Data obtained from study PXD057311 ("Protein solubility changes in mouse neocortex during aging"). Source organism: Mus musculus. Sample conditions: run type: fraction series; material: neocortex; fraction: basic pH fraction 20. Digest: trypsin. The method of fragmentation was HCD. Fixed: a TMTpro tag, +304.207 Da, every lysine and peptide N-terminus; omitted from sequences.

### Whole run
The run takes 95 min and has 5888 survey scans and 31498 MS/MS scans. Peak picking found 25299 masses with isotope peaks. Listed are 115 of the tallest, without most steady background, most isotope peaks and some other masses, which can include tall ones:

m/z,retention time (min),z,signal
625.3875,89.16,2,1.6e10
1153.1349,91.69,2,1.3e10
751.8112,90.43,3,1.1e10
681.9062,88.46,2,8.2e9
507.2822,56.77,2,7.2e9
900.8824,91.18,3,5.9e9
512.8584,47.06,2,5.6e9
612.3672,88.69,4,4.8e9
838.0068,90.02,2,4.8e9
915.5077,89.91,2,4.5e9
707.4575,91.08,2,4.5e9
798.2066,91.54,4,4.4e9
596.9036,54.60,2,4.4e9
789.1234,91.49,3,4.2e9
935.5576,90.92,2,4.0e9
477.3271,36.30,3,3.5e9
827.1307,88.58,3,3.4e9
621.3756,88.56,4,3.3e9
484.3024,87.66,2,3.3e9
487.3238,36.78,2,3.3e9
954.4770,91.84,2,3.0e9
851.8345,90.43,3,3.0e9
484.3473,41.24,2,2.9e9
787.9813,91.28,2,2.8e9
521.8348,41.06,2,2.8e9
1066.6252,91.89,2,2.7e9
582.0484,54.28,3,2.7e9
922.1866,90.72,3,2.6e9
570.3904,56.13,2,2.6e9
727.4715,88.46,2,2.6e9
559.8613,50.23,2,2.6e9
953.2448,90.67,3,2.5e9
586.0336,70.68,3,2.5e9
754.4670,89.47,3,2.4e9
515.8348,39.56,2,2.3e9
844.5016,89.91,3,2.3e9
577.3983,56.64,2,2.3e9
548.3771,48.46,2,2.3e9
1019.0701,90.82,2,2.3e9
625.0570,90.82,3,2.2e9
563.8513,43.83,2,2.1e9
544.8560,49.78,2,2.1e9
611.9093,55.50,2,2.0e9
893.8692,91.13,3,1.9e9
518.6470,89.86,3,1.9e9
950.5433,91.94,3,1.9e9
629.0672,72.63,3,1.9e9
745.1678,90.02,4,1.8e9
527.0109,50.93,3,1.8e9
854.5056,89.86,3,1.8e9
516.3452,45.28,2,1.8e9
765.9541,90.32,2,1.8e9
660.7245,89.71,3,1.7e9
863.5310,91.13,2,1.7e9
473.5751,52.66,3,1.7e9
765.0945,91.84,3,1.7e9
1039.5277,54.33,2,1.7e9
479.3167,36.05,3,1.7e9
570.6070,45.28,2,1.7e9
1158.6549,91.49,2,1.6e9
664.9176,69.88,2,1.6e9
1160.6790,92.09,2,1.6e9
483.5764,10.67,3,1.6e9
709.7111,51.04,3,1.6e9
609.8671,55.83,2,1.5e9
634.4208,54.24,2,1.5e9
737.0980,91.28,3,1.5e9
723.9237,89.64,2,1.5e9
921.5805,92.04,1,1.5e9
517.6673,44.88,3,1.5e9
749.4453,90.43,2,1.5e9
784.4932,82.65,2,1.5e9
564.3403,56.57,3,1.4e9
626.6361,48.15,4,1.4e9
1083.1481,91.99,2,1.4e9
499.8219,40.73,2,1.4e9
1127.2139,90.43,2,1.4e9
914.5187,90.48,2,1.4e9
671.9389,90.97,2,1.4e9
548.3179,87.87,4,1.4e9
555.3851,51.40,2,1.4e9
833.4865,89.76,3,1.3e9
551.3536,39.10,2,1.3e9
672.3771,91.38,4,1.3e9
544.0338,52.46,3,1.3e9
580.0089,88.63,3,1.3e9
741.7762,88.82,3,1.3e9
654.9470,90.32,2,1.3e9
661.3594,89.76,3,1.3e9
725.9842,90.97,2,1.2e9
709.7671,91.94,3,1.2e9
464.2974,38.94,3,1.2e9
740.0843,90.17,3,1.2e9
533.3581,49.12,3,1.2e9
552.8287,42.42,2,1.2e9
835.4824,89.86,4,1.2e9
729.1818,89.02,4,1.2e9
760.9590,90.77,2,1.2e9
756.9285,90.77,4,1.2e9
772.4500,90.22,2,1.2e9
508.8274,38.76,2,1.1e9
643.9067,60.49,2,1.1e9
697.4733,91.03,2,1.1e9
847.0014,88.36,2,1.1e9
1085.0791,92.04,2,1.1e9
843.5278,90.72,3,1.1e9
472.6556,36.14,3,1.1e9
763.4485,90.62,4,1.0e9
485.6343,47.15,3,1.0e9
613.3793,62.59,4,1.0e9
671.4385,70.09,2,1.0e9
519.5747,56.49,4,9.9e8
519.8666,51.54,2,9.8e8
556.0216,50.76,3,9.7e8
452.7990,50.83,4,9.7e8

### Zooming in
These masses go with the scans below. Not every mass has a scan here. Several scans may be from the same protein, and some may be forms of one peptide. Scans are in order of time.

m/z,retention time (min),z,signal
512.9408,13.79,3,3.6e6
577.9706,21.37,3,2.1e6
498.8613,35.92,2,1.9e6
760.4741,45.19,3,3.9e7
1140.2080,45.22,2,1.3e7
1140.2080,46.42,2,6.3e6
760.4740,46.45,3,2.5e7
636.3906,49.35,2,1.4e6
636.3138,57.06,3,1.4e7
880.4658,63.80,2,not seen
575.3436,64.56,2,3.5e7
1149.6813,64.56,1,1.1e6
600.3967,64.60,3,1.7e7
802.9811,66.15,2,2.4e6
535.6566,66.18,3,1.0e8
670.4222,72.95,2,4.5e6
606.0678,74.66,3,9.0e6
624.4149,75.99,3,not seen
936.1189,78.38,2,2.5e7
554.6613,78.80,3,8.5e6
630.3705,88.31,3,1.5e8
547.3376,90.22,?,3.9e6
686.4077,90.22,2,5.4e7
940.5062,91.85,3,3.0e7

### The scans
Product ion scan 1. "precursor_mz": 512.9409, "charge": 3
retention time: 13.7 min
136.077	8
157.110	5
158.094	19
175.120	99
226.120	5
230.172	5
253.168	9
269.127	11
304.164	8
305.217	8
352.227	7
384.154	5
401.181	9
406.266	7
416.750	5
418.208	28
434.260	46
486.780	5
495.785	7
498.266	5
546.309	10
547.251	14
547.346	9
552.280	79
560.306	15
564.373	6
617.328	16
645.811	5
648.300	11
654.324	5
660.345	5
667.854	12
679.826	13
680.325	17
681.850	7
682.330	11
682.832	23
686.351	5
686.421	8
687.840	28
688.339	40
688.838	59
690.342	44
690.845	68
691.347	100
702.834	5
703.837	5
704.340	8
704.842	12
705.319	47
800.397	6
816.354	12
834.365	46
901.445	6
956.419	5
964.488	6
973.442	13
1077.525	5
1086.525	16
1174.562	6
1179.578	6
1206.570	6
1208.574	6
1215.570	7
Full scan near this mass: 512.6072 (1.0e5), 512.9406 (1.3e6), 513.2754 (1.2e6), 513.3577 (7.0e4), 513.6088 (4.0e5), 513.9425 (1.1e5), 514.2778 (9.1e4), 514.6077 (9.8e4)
Call: ELREGTENER
Estimated confidence: very strong
Other possibilities: nothing close
Ions assigned:
157.110 y1-H2O
158.094 y1-NH3
175.120 y1
304.164 y2
305.217 cleaved tag
352.227 b3(2+)
401.181 y3-NH3
406.266 a1
416.750 b4(2+)
418.208 y3
434.260 b1
486.780 b6-H2O(2+)
495.785 b6(2+)
547.251 y4
547.346 b2
552.280 y9(2+)
560.306 b7(2+)
617.328 b8(2+)
648.300 y5
681.850 b9(2+)
686.421 b3-NH3
705.319 y6
816.354 y7-H2O
834.365 y7
973.442 y8-NH3
1086.525 y9-NH3

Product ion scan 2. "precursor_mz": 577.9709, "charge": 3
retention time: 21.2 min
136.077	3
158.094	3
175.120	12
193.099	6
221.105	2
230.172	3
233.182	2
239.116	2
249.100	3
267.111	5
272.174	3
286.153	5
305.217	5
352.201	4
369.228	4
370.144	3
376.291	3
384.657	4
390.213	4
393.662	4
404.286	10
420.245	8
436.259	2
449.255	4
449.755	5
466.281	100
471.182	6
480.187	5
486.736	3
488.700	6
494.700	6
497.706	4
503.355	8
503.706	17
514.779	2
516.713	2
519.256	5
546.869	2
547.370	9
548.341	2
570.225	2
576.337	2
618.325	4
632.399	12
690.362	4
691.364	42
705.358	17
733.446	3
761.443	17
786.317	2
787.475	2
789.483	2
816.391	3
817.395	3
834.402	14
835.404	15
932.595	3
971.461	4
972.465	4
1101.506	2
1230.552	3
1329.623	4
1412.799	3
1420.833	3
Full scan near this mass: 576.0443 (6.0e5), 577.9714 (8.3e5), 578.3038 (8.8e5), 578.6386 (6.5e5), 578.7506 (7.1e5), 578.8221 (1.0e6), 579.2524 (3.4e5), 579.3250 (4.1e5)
Call: VVEEHESVEQSR
Estimated confidence: very strong
Other possibilities: nothing close
Ions assigned:
158.094 y1-NH3
175.120 y1
305.217 cleaved tag
376.291 a1
390.213 y3
404.286 b1
449.755 b5(2+)
503.355 b2
519.256 y4
618.325 y5
632.399 b3
705.358 y6
733.446 a4
761.443 b4
816.391 y7-H2O
834.402 y7
835.404 y7 M+1
971.461 y8
972.465 y8 M+1

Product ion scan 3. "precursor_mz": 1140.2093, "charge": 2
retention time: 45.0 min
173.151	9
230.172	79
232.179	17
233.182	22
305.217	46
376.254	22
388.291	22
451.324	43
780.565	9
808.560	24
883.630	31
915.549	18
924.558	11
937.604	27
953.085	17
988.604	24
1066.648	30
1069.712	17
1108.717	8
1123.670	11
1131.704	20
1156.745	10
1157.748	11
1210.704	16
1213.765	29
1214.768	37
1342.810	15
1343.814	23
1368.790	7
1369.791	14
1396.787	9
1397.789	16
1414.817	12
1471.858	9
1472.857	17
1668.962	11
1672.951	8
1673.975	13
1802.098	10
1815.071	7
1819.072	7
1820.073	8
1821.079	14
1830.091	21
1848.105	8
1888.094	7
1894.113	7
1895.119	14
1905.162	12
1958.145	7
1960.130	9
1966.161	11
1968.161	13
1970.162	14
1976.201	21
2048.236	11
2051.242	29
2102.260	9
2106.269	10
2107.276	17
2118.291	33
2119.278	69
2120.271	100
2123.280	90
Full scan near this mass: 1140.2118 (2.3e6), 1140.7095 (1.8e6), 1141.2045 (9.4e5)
Call: AKEEGSWKK
Estimated confidence: very strong
Other possibilities: nothing close
Ions assigned:
305.217 cleaved tag
376.254 b1
451.324 y1
780.565 a2
808.560 b2
883.630 y2
937.604 b3
1066.648 b4
1069.712 y3
1123.670 b5
1131.704 precursor-NH3(2+)
1156.745 y4
1157.748 y4 M+1
1210.704 b6
1213.765 y5
1214.768 y5 M+1
1342.810 y6
1343.814 y6 M+1
1368.790 a7
1396.787 b7
1471.858 y7

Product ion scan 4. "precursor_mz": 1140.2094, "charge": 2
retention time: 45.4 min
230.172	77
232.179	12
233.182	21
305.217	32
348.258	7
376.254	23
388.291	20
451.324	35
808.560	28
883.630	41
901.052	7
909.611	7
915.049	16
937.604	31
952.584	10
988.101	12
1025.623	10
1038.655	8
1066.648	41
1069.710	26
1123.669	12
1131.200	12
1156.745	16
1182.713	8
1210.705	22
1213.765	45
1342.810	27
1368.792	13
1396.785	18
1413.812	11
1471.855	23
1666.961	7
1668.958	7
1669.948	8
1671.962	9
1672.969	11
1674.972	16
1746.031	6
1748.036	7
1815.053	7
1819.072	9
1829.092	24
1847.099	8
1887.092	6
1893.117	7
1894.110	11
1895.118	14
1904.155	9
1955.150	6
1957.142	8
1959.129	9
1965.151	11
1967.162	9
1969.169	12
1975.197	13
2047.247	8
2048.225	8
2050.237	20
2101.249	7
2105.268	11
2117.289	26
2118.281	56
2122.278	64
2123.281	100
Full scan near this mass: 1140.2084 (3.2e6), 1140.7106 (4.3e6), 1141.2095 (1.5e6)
The same precursor as scan 3 and at about the same time. Recurring here: scan 3's b7, y1, y2, y3, y4, y5, y6 and y7.
Call: AKEEGSWKK
Estimated confidence: very strong
Other possibilities: nothing close
Ions assigned:
305.217 cleaved tag
348.258 a1
376.254 b1
451.324 y1
808.560 b2
883.630 y2
909.611 a3
915.049 b8(2+)
937.604 b3
952.584 y8(2+)
1038.655 a4
1066.648 b4
1069.710 y3
1123.669 b5
1131.200 precursor-H2O(2+)
1156.745 y4
1182.713 a6
1210.705 b6
1213.765 y5
1342.810 y6
1368.792 a7
1396.785 b7
1471.855 y7
1829.092 b8
1904.155 y8

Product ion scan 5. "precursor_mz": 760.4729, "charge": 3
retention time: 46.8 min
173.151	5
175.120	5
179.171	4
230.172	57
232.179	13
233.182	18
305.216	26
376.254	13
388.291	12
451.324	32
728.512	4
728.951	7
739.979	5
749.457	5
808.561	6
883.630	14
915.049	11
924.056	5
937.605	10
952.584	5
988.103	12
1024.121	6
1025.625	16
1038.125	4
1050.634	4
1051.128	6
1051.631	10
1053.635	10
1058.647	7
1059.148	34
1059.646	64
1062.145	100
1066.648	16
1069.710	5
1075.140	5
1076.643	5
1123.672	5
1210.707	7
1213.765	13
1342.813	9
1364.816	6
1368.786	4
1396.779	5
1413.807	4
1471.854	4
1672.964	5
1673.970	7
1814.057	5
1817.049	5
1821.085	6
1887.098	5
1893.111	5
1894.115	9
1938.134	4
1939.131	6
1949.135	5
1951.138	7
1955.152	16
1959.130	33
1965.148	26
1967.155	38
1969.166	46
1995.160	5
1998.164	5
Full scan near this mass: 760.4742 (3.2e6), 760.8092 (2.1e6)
Same neutral mass as scan 3, in a different charge state, but 2 min later. Recurring here: scan 3's b6, b7, y1, y2, y3, y5, y6 and y7.
Call: AKEEGSWKK
Estimated confidence: very strong
Other possibilities: nothing close
Ions assigned:
305.216 cleaved tag
376.254 b1
451.324 y1
808.561 b2
883.630 y2
915.049 b8(2+)
937.605 b3
952.584 y8(2+)
1066.648 b4
1069.710 y3
1123.672 b5
1210.707 b6
1213.765 y5
1342.813 y6
1368.786 a7
1396.779 b7
1471.854 y7

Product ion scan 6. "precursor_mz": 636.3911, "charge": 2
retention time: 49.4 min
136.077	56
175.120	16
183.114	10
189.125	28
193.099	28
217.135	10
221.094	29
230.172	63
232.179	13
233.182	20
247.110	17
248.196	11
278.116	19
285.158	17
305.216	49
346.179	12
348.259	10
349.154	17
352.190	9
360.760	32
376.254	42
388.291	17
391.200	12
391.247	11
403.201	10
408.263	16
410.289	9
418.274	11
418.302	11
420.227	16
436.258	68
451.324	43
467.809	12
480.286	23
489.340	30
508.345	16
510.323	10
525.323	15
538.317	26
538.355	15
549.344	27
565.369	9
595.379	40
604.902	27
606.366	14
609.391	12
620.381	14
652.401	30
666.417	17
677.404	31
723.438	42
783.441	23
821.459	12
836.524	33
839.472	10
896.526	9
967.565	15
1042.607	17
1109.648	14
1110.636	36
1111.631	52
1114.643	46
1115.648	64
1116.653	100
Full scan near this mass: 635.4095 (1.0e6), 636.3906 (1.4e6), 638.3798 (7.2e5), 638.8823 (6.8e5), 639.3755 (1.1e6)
Call: AIMGSGK
Estimated confidence: weak
Other possibilities: ALMGSGK [weak]
The sequence fits with Ile and with Leu.
Ions assigned (top candidate):
305.216 cleaved tag
348.259 a1
376.254 b1
451.324 y1
489.340 b2
508.345 y2
595.379 y3
620.381 b3
652.401 y4
677.404 b4
783.441 y5
821.459 b6
896.526 y6

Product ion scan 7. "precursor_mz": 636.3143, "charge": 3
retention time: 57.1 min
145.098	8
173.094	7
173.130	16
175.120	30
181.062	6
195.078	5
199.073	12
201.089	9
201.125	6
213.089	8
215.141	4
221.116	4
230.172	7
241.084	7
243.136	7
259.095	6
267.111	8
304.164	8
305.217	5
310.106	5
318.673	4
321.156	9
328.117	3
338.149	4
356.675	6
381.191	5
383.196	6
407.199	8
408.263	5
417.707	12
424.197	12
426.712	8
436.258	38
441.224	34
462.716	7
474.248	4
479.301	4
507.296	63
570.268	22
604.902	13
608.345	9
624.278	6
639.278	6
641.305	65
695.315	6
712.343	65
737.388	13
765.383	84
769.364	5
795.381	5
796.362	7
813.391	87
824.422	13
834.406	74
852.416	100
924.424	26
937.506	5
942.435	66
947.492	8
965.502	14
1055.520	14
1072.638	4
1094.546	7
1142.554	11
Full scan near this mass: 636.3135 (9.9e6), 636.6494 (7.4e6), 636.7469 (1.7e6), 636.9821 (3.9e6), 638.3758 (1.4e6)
Call: MAEESLETAAEHER
Estimated confidence: very strong
Other possibilities: nothing close
Ions assigned:
145.098 TA-CO internal
173.094 TA internal
173.130 SL-CO internal
175.120 y1
201.089 AE internal
201.125 SL internal
215.141 LE-CO internal
221.116 y3(2+)
241.084 EE-H2O internal
243.136 LE internal
259.095 EE internal
267.111 EH internal
304.164 y2
305.217 cleaved tag
321.156 y5(2+)
338.149 AEH internal
356.675 y6(2+)
407.199 y7(2+)
408.263 a1
424.197 y3-NH3
436.258 b1
441.224 y3
462.716 y8-H2O(2+)
479.301 a2
507.296 b2
570.268 y4
608.345 a3
624.278 y5-NH3
641.305 y5
695.315 y6-NH3
712.343 y6
737.388 a4
765.383 b4
795.381 y7-H2O
796.362 y7-NH3
813.391 y7
824.422 a5
834.406 b5-H2O
852.416 b5
924.424 y8-H2O
937.506 a6
942.435 y8
947.492 b6-H2O
965.502 b6
1055.520 y9
1094.546 b7
1142.554 y10

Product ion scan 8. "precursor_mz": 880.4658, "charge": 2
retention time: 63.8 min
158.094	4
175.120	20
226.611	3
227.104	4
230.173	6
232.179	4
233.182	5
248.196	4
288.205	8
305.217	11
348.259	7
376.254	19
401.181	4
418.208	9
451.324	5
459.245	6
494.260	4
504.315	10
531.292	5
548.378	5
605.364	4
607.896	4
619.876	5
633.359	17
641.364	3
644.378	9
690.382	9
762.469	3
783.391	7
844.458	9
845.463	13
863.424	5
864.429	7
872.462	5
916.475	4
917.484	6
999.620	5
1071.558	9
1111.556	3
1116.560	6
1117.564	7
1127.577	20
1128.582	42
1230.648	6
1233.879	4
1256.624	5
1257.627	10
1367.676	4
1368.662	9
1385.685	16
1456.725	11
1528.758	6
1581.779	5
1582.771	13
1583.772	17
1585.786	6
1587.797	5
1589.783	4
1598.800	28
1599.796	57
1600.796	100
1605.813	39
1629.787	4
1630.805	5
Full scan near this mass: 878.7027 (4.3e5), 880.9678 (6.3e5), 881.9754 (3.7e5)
Call: AQEGPEAEIIGGER
Estimated confidence: very strong
Other possibilities: nothing close
Ions assigned:
158.094 y1-NH3
175.120 y1
305.217 cleaved tag
348.259 a1
376.254 b1
401.181 y4-NH3
418.208 y4
504.315 b2
531.292 y5
605.364 a3
633.359 b3
644.378 y6
690.382 b4
844.458 y8
916.475 b6
1116.560 b8
1117.564 b8 M+1
1127.577 y11
1256.624 y12

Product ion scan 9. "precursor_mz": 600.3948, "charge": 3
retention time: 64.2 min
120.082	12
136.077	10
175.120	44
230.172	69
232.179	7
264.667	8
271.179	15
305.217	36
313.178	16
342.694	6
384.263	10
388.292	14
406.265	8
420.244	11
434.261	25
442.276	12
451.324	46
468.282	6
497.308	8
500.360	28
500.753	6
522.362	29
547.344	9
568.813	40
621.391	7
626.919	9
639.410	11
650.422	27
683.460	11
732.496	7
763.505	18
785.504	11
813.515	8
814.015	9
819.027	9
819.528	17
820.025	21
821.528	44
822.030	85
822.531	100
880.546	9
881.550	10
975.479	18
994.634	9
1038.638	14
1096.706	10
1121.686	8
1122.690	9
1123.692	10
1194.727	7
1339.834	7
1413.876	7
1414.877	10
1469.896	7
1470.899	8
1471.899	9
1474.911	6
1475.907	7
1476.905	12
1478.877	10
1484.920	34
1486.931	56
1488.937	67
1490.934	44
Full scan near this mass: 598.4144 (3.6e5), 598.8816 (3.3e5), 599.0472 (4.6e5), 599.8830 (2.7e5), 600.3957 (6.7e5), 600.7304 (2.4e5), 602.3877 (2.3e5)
Call: ELGKLQAK
Estimated confidence: very strong
Other possibilities: nothing close
Ions assigned:
305.217 cleaved tag
406.265 a1
434.261 b1
451.324 y1
522.362 y2
547.344 b2
626.919 y6(2+)
639.410 b6(2+)
650.422 y3
683.460 y7(2+)
763.505 y4

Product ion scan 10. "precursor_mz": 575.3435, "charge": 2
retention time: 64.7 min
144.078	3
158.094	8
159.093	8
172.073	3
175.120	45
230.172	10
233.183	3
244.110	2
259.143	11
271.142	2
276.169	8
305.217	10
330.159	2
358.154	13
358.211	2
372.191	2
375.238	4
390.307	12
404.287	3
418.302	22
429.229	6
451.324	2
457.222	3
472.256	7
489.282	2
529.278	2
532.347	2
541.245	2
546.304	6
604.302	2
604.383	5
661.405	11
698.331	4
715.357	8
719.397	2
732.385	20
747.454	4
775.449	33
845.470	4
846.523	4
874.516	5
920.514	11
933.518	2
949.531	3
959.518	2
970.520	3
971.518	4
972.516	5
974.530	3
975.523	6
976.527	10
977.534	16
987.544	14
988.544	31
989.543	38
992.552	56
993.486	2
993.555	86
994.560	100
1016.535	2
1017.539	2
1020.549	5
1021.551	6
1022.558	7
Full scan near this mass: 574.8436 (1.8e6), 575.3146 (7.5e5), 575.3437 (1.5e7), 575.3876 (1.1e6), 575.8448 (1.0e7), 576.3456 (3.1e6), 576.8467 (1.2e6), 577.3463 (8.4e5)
Call: IWGNVTR
Estimated confidence: very strong
Other possibilities: nothing close
Ions assigned:
158.094 y1-NH3
159.093 immonium W
175.120 y1
259.143 y2-NH3
271.142 GNV internal
276.169 y2
305.217 cleaved tag
358.154 WGN internal
358.211 y3-NH3
372.191 GNVT internal
375.238 y3
390.307 a1
418.302 b1
457.222 WGNV internal
472.256 y4-NH3
489.282 y4
529.278 y5-NH3
546.304 y5
604.383 b2
661.405 b3
715.357 y6-NH3
732.385 y6
747.454 a4
775.449 b4
846.523 a5
874.516 b5

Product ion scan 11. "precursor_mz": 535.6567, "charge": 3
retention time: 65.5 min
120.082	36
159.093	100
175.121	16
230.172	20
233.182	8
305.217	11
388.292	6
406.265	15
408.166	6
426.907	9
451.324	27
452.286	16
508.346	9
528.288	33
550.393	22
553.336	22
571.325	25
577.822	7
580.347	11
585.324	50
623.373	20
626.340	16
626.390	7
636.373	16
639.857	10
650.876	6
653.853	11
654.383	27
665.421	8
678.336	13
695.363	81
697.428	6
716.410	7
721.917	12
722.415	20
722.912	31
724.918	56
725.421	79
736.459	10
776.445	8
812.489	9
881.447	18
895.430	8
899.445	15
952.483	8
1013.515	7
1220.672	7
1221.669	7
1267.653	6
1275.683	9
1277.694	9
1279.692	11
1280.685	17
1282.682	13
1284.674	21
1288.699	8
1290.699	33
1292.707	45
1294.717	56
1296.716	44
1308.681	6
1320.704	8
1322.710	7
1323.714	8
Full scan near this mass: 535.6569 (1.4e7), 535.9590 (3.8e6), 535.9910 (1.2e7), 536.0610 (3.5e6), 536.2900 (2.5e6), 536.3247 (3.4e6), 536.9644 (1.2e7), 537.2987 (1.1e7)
Call: FQGRFDVK
Estimated confidence: strong
Other possibilities: nothing close
Ions assigned:
120.082 immonium F
305.217 cleaved tag
451.324 y1
452.286 b1
528.288 b6(2+)
550.393 y2
577.822 b7(2+)
580.347 b2
665.421 y3
776.445 b4-NH3
812.489 y4

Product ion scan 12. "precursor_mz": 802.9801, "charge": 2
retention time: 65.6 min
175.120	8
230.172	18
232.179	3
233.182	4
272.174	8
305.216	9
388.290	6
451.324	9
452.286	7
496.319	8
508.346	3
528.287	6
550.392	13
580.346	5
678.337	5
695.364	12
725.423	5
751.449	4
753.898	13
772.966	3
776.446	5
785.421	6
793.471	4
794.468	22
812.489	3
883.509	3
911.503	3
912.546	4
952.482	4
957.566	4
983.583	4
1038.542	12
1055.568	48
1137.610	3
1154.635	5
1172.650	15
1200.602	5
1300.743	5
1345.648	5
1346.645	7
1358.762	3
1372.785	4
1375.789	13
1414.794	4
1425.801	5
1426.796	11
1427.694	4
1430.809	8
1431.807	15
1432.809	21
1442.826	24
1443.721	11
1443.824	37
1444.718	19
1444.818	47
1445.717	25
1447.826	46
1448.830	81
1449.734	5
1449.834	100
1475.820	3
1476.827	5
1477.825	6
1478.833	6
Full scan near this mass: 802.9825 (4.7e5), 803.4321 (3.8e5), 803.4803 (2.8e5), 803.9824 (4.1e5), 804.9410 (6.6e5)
Same neutral mass as scan 11, in a different charge state and at about the same time. Recurring here: scan 11's b1, b2, b6(2+), y1, y2 and y4.
Call: FQGRFDVK
Estimated confidence: strong
Other possibilities: nothing close
Ions assigned:
305.216 cleaved tag
451.324 y1
452.286 b1
528.287 b6(2+)
550.392 y2
580.346 b2
776.446 b4-NH3
793.471 b4
794.468 precursor-NH3(2+)
812.489 y4
1038.542 b6-NH3
1055.568 b6
1137.610 b7-NH3
1154.635 b7

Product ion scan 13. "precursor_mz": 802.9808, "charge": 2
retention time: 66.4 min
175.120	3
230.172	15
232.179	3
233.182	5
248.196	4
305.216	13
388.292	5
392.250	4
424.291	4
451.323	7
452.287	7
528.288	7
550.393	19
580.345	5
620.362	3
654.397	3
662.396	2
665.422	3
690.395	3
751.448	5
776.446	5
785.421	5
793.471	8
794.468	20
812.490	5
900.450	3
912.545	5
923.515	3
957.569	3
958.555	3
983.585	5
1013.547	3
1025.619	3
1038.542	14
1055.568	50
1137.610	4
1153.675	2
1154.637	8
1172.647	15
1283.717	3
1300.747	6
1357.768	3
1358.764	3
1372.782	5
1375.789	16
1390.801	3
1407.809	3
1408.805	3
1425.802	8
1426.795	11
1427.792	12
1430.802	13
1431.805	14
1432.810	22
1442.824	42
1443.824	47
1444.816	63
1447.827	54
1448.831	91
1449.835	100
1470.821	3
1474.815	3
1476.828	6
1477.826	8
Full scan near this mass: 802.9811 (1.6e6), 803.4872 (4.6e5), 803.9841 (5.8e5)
Same neutral mass as scan 11, in a different charge state. Shared peaks include scan 11's b1, b2, b6(2+), y1, y2, y3 and y4.
Call: FQGRFDVK
Estimated confidence: very strong
Other possibilities: nothing close
Ions assigned:
305.216 cleaved tag
424.291 a1
451.323 y1
452.287 b1
528.288 b6(2+)
550.393 y2
580.345 b2
665.422 y3
776.446 b4-NH3
793.471 b4
794.468 precursor-NH3(2+)
812.490 y4
923.515 b5-NH3
1025.619 y6
1038.542 b6-NH3
1055.568 b6
1137.610 b7-NH3
1153.675 y7
1154.637 b7

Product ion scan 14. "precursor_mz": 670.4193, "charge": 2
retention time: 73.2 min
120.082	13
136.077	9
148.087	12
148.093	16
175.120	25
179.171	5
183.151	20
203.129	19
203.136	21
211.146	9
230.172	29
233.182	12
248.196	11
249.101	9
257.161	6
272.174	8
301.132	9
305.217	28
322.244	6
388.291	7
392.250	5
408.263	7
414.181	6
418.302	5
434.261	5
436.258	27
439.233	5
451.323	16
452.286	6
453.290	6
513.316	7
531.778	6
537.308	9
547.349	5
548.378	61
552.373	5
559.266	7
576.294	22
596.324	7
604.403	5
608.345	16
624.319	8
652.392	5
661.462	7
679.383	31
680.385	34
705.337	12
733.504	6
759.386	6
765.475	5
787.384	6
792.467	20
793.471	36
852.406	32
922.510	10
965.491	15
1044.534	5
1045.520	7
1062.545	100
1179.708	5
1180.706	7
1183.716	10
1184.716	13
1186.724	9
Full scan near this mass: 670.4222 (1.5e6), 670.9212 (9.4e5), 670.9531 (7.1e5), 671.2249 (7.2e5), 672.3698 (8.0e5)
Call: MTAALPK
Estimated confidence: strong
Other possibilities: nothing close
Ions assigned:
305.217 cleaved tag
408.263 a1
436.258 b1
451.323 y1
537.308 b2
548.378 y2
608.345 b3
661.462 y3
679.383 b4
792.467 b5

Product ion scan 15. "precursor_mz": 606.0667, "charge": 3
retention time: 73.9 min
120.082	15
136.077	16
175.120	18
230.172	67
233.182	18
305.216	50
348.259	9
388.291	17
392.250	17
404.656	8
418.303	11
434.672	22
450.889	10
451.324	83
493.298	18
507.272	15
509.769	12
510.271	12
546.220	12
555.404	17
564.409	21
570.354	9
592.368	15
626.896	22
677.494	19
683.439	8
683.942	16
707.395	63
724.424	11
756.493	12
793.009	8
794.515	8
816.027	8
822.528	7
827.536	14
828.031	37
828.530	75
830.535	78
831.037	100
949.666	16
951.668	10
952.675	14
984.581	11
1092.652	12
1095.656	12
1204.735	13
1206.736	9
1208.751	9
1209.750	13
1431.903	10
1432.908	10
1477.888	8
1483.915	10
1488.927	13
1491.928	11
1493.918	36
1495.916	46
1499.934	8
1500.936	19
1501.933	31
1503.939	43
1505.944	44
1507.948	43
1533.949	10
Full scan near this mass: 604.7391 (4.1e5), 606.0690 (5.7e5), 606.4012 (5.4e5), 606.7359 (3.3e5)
Call: STVDKLIK
Estimated confidence: very strong
Other possibilities: nothing close
Ions assigned:
305.216 cleaved tag
392.250 b1
451.324 y1
493.298 b2
555.404 y4(2+)
564.409 y2
570.354 b5(2+)
592.368 b3
626.896 b6(2+)
677.494 y3
683.439 b7(2+)
707.395 b4

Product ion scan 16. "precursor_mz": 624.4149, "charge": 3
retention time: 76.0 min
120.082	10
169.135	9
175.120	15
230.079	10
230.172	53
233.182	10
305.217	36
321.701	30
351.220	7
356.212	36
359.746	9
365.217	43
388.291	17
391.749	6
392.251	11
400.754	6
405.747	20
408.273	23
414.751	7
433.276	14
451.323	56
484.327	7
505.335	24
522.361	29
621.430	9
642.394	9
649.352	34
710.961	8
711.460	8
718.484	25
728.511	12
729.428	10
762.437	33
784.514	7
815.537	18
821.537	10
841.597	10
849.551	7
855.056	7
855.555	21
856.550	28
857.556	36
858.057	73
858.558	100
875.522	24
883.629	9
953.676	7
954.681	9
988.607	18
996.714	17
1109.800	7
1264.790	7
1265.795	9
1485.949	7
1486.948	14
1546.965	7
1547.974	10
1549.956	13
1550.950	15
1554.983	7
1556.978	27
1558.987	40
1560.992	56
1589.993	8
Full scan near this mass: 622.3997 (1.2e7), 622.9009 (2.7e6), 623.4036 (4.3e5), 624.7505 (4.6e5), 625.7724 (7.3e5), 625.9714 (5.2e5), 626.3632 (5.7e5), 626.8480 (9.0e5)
Call: GASEIILKK
Estimated confidence: weak
Other possibilities: GASEILLKK [weak]
The sequence fits with Ile and with Leu.
Ions assigned (top candidate):
305.217 cleaved tag
433.276 b2
451.323 y1
649.352 b4
710.961 b8(2+)
711.460 b8(2+) M+1
762.437 b5
875.522 b6
883.629 y2
988.607 b7
996.714 y3
1109.800 y4
Probably co-isolated: SLHSVINPPVAK [z=3] - b2 505.335, y2 522.361, y3 621.430, b3 642.394, y4 718.484, b4 729.428, y5 815.537

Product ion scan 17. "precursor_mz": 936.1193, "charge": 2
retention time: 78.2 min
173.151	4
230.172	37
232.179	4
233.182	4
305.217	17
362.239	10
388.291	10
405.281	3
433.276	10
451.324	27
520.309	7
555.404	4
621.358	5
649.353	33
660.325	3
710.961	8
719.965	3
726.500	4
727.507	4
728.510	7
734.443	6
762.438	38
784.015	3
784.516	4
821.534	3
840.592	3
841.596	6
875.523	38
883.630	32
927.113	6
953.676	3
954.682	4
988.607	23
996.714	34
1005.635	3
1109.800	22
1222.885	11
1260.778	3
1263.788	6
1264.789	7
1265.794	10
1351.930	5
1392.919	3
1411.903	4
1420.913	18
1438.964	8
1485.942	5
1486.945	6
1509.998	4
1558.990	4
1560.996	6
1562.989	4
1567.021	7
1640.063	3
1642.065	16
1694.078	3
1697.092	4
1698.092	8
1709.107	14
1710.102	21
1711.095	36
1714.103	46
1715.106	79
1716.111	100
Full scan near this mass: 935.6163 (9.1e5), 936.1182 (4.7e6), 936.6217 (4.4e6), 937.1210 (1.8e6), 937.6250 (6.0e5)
Call: GASEIILKK
Estimated confidence: weak
Other possibilities: GASEILLKK [weak]
The sequence fits with Ile and with Leu.
Ions assigned (top candidate):
305.217 cleaved tag
362.239 b1
405.281 a2
433.276 b2
451.324 y1
520.309 b3
555.404 y4(2+)
621.358 a4
649.353 b4
710.961 b8(2+)
734.443 a5
762.438 b5
875.523 b6
883.630 y2
927.113 precursor-H2O(2+)
988.607 b7
996.714 y3
1109.800 y4
1222.885 y5
1351.930 y6
1392.919 a8
1420.913 b8
1438.964 y7
1509.998 y8

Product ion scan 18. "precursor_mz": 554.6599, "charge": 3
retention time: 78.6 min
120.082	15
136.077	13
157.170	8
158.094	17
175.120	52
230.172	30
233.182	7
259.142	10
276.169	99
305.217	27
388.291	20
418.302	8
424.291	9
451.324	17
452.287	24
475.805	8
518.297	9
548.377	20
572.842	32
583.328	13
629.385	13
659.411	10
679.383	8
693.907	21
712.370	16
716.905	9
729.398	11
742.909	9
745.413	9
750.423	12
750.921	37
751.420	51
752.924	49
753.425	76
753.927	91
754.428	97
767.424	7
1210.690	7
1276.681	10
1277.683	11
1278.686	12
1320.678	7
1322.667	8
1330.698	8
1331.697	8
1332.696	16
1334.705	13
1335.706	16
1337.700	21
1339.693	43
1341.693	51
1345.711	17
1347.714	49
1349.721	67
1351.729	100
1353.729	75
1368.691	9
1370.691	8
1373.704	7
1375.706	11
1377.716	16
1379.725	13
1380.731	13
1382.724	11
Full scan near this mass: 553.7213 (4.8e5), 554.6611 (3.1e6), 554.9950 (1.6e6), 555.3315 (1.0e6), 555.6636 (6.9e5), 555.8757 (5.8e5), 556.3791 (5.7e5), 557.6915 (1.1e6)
Call: FMEKLETR
Estimated confidence: very strong
Other possibilities: nothing close
Ions assigned:
120.082 immonium F
158.094 y1-NH3
175.120 y1
259.142 y2-NH3
276.169 y2
305.217 cleaved tag
424.291 a1
452.287 b1
475.805 y5(2+)
518.297 y4
572.842 b4(2+)
583.328 b2
629.385 b5(2+)
693.907 b6(2+)
712.370 b3
1210.690 y7

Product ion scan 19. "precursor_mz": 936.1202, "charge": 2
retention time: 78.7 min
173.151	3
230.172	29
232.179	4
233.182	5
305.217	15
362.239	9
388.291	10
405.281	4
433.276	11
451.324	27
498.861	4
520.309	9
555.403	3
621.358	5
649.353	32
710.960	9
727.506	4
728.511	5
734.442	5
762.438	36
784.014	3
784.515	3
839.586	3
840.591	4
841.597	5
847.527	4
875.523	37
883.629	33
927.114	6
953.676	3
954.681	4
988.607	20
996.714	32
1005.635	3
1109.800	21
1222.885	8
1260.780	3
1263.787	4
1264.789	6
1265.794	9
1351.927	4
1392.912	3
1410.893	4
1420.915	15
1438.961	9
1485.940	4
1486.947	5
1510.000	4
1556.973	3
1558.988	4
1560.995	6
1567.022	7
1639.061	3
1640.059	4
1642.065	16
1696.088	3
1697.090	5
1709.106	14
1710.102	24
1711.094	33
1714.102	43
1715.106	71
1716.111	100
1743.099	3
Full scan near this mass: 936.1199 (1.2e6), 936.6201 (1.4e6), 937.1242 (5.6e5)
Call: GASEIILKK
Estimated confidence: weak
Other possibilities: GASEILLKK [weak]
The sequence fits with Ile and with Leu.
Ions assigned (top candidate):
305.217 cleaved tag
362.239 b1
405.281 a2
433.276 b2
451.324 y1
520.309 b3
555.403 y4(2+)
621.358 a4
649.353 b4
710.960 b8(2+)
734.442 a5
762.438 b5
847.527 a6
875.523 b6
883.629 y2
927.114 precursor-H2O(2+)
988.607 b7
996.714 y3
1109.800 y4
1222.885 y5
1351.927 y6
1392.912 a8
1420.915 b8
1438.961 y7
1510.000 y8

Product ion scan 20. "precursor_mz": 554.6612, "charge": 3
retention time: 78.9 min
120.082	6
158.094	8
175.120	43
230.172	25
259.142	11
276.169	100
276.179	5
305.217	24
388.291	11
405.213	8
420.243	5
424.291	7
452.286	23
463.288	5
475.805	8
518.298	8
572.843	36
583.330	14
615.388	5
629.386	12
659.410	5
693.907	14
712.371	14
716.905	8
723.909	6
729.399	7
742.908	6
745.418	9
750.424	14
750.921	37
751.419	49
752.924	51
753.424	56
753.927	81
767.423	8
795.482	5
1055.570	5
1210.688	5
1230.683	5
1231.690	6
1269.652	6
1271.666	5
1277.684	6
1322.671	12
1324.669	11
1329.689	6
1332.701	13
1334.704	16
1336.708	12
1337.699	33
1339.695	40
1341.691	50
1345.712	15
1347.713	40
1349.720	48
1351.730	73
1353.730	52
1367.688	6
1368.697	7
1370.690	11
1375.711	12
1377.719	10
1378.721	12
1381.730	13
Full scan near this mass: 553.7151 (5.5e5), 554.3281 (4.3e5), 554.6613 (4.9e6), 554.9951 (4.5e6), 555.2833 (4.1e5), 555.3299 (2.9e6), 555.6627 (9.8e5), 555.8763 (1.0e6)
Same precursor as scan 18 and at about the same time. Shared peaks include scan 18's b4(2+), b5(2+), b6(2+), y1, y2, y4, y5(2+) and y7.
Call: FMEKLETR
Estimated confidence: very strong
Other possibilities: nothing close
Ions assigned:
120.082 immonium F
158.094 y1-NH3
175.120 y1
259.142 y2-NH3
276.169 y2
305.217 cleaved tag
405.213 y3
424.291 a1
452.286 b1
475.805 y5(2+)
518.298 y4
572.843 b4(2+)
583.330 b2
629.386 b5(2+)
693.907 b6(2+)
712.371 b3
1210.688 y7

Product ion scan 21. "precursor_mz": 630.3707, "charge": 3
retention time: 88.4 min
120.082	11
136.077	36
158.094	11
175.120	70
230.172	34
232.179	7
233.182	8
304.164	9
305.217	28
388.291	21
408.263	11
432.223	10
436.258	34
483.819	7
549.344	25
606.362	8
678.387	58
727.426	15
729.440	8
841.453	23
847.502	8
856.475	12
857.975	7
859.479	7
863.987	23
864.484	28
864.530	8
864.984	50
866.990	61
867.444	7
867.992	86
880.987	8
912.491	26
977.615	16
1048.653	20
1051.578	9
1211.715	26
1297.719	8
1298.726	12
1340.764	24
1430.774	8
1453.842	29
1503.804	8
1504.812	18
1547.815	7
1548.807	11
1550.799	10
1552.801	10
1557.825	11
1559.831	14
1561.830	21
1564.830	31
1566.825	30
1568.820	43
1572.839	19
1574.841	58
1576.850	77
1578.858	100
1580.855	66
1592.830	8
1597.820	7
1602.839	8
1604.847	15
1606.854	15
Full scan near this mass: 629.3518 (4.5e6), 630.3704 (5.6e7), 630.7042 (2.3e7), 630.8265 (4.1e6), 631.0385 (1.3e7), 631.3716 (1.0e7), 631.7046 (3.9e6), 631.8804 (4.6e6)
Call: MLEYALKQER
Estimated confidence: very strong
Other possibilities: nothing close
Ions assigned:
136.077 immonium Y
158.094 y1-NH3
175.120 y1
304.164 y2
305.217 cleaved tag
408.263 a1
432.223 y3
436.258 b1
549.344 b2
606.362 y7(2+)
678.387 b3
727.426 y9(2+)
729.440 b7(2+)
841.453 b4
847.502 y4-NH3
864.530 y4
912.491 b5
977.615 y5
1048.653 y6
1211.715 y7
1340.764 y8
1453.842 y9

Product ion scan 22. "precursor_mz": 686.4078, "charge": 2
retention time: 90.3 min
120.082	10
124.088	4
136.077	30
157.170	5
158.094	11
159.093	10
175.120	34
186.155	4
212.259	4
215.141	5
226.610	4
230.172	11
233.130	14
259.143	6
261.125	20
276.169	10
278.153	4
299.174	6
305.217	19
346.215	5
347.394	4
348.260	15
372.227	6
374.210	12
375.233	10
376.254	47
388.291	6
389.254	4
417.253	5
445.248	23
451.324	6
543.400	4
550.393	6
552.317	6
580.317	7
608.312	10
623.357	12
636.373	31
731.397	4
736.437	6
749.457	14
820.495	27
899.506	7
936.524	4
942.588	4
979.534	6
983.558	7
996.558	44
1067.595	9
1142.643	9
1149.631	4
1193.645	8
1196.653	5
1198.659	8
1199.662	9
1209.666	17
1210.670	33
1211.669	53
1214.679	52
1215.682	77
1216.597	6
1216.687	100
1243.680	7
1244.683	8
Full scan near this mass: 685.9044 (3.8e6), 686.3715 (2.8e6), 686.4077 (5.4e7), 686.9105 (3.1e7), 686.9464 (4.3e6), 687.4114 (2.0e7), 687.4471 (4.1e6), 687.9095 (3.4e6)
Call: APYIAYLTR
Estimated confidence: very strong
Other possibilities: nothing close
Ions assigned:
136.077 immonium Y
158.094 y1-NH3
175.120 y1
259.143 y2-NH3
276.169 y2
305.217 cleaved tag
348.260 a1
372.227 y3-NH3
374.210 PYI internal
376.254 b1
389.254 y3
445.248 PYIA internal
552.317 y4
608.312 PYIAY internal
623.357 y5
636.373 b3
736.437 y6
749.457 b4
820.495 b5
899.506 y7
979.534 y8-NH3
983.558 b6
996.558 y8

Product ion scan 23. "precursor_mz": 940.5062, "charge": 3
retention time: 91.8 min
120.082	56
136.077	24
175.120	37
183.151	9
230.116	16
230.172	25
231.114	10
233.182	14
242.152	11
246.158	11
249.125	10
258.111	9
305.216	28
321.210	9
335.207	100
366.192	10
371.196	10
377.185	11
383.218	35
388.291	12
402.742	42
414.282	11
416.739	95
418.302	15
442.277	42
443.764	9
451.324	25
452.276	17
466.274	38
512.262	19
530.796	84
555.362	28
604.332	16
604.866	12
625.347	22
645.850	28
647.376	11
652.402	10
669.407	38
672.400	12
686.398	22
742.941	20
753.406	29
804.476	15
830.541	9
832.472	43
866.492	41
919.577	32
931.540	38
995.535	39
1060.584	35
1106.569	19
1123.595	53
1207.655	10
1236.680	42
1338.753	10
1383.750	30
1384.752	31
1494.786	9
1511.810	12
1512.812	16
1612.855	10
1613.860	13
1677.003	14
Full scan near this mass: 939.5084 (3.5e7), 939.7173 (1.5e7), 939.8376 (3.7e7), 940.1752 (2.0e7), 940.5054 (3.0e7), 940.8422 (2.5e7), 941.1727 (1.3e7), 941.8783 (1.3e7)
Call: HLNYVEFTQFLQELQLEHAR
Estimated confidence: very strong
Other possibilities: nothing close
Ions assigned:
120.082 immonium F
136.077 immonium Y
175.120 y1
230.116 TQ internal
231.114 FT-H2O internal
242.152 LQ internal
246.158 y2
249.125 FT internal
258.111 QE internal
305.216 cleaved tag
335.207 b3(2+)
366.192 y3-NH3
371.196 LQE internal
377.185 NYV internal
383.218 y3
414.282 a1
416.739 b4(2+)
442.277 b1
466.274 b5(2+)
512.262 y4
530.796 b6(2+)
555.362 b2
604.332 b7(2+)
625.347 y5
645.850 b8-H2O(2+)
669.407 b3
753.406 y6
804.476 a4
832.472 b4
866.492 y7
931.540 b5
995.535 y8
1060.584 b6
1106.569 y9-NH3
1123.595 y9
1207.655 b7
1236.680 y10
1383.750 y11
1384.752 y11 M+1
1494.786 y12-NH3
1511.810 y12
1512.812 y12 M+1
1612.855 y13
1613.860 y13 M+1

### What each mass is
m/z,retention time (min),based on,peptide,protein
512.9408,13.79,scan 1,ELREGTENER,Stim1
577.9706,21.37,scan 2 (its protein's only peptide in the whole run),VVEEHESVEQSR,Usp32 (rests on one peptide)
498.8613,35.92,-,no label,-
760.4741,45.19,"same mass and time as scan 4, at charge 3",AKEEGSWKK,Atp1b1
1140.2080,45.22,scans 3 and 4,AKEEGSWKK,Atp1b1
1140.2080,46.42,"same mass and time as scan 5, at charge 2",AKEEGSWKK,Atp1b1
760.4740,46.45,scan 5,AKEEGSWKK,Atp1b1
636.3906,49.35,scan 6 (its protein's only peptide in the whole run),AIMGSGK (I or L uncertain),Sms (rests on one peptide)
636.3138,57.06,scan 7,MAEESLETAAEHER,Exoc6b
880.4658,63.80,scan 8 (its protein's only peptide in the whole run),AQEGPEAEIIGGER,Urb1 (rests on one peptide)
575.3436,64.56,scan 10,IWGNVTR,Vars1
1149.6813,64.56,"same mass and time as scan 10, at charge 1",IWGNVTR,Vars1
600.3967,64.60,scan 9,ELGKLQAK,Vars1
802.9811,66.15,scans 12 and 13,FQGRFDVK,Atp1b1
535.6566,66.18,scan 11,FQGRFDVK,Atp1b1
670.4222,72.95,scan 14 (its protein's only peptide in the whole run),MTAALPK,Pcsk1 (rests on one peptide)
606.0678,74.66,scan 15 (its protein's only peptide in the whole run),STVDKLIK,Slc8a1 (or a close relative) (rests on one peptide)
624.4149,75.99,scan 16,GASEIILKK (I or L uncertain),Atp2b1
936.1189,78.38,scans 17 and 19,GASEIILKK (I or L uncertain),Atp2b1
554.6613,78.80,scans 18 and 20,FMEKLETR,Exoc6b
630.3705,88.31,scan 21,MLEYALKQER,Strn3 (or a close relative)
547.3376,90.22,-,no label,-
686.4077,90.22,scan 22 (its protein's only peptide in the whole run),APYIAYLTR,Gapvd1 (rests on one peptide)
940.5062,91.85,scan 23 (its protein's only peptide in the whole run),HLNYVEFTQFLQELQLEHAR,Slc25a12 (rests on one peptide)

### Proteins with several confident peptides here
- Scans 3, 4, 5, 11, 12 and 13: 2 peptides of Sodium/potassium-transporting ATPase subunit beta-1 (Atp1b1, P14094). These scans cover residues 6-14 and 292-299 of its 304 residues.
- Scans 7, 18 and 20: 2 peptides of Exocyst complex component 6B (Exoc6b, A6H5Z3). These scans cover residues 6-19 and 48-55 of its 810 residues.
- Scans 9 and 10: 2 peptides of Valine--tRNA ligase (Vars1, Q9Z1Q9). These scans cover residues 183-189 and 1199-1206 of its 1263 residues.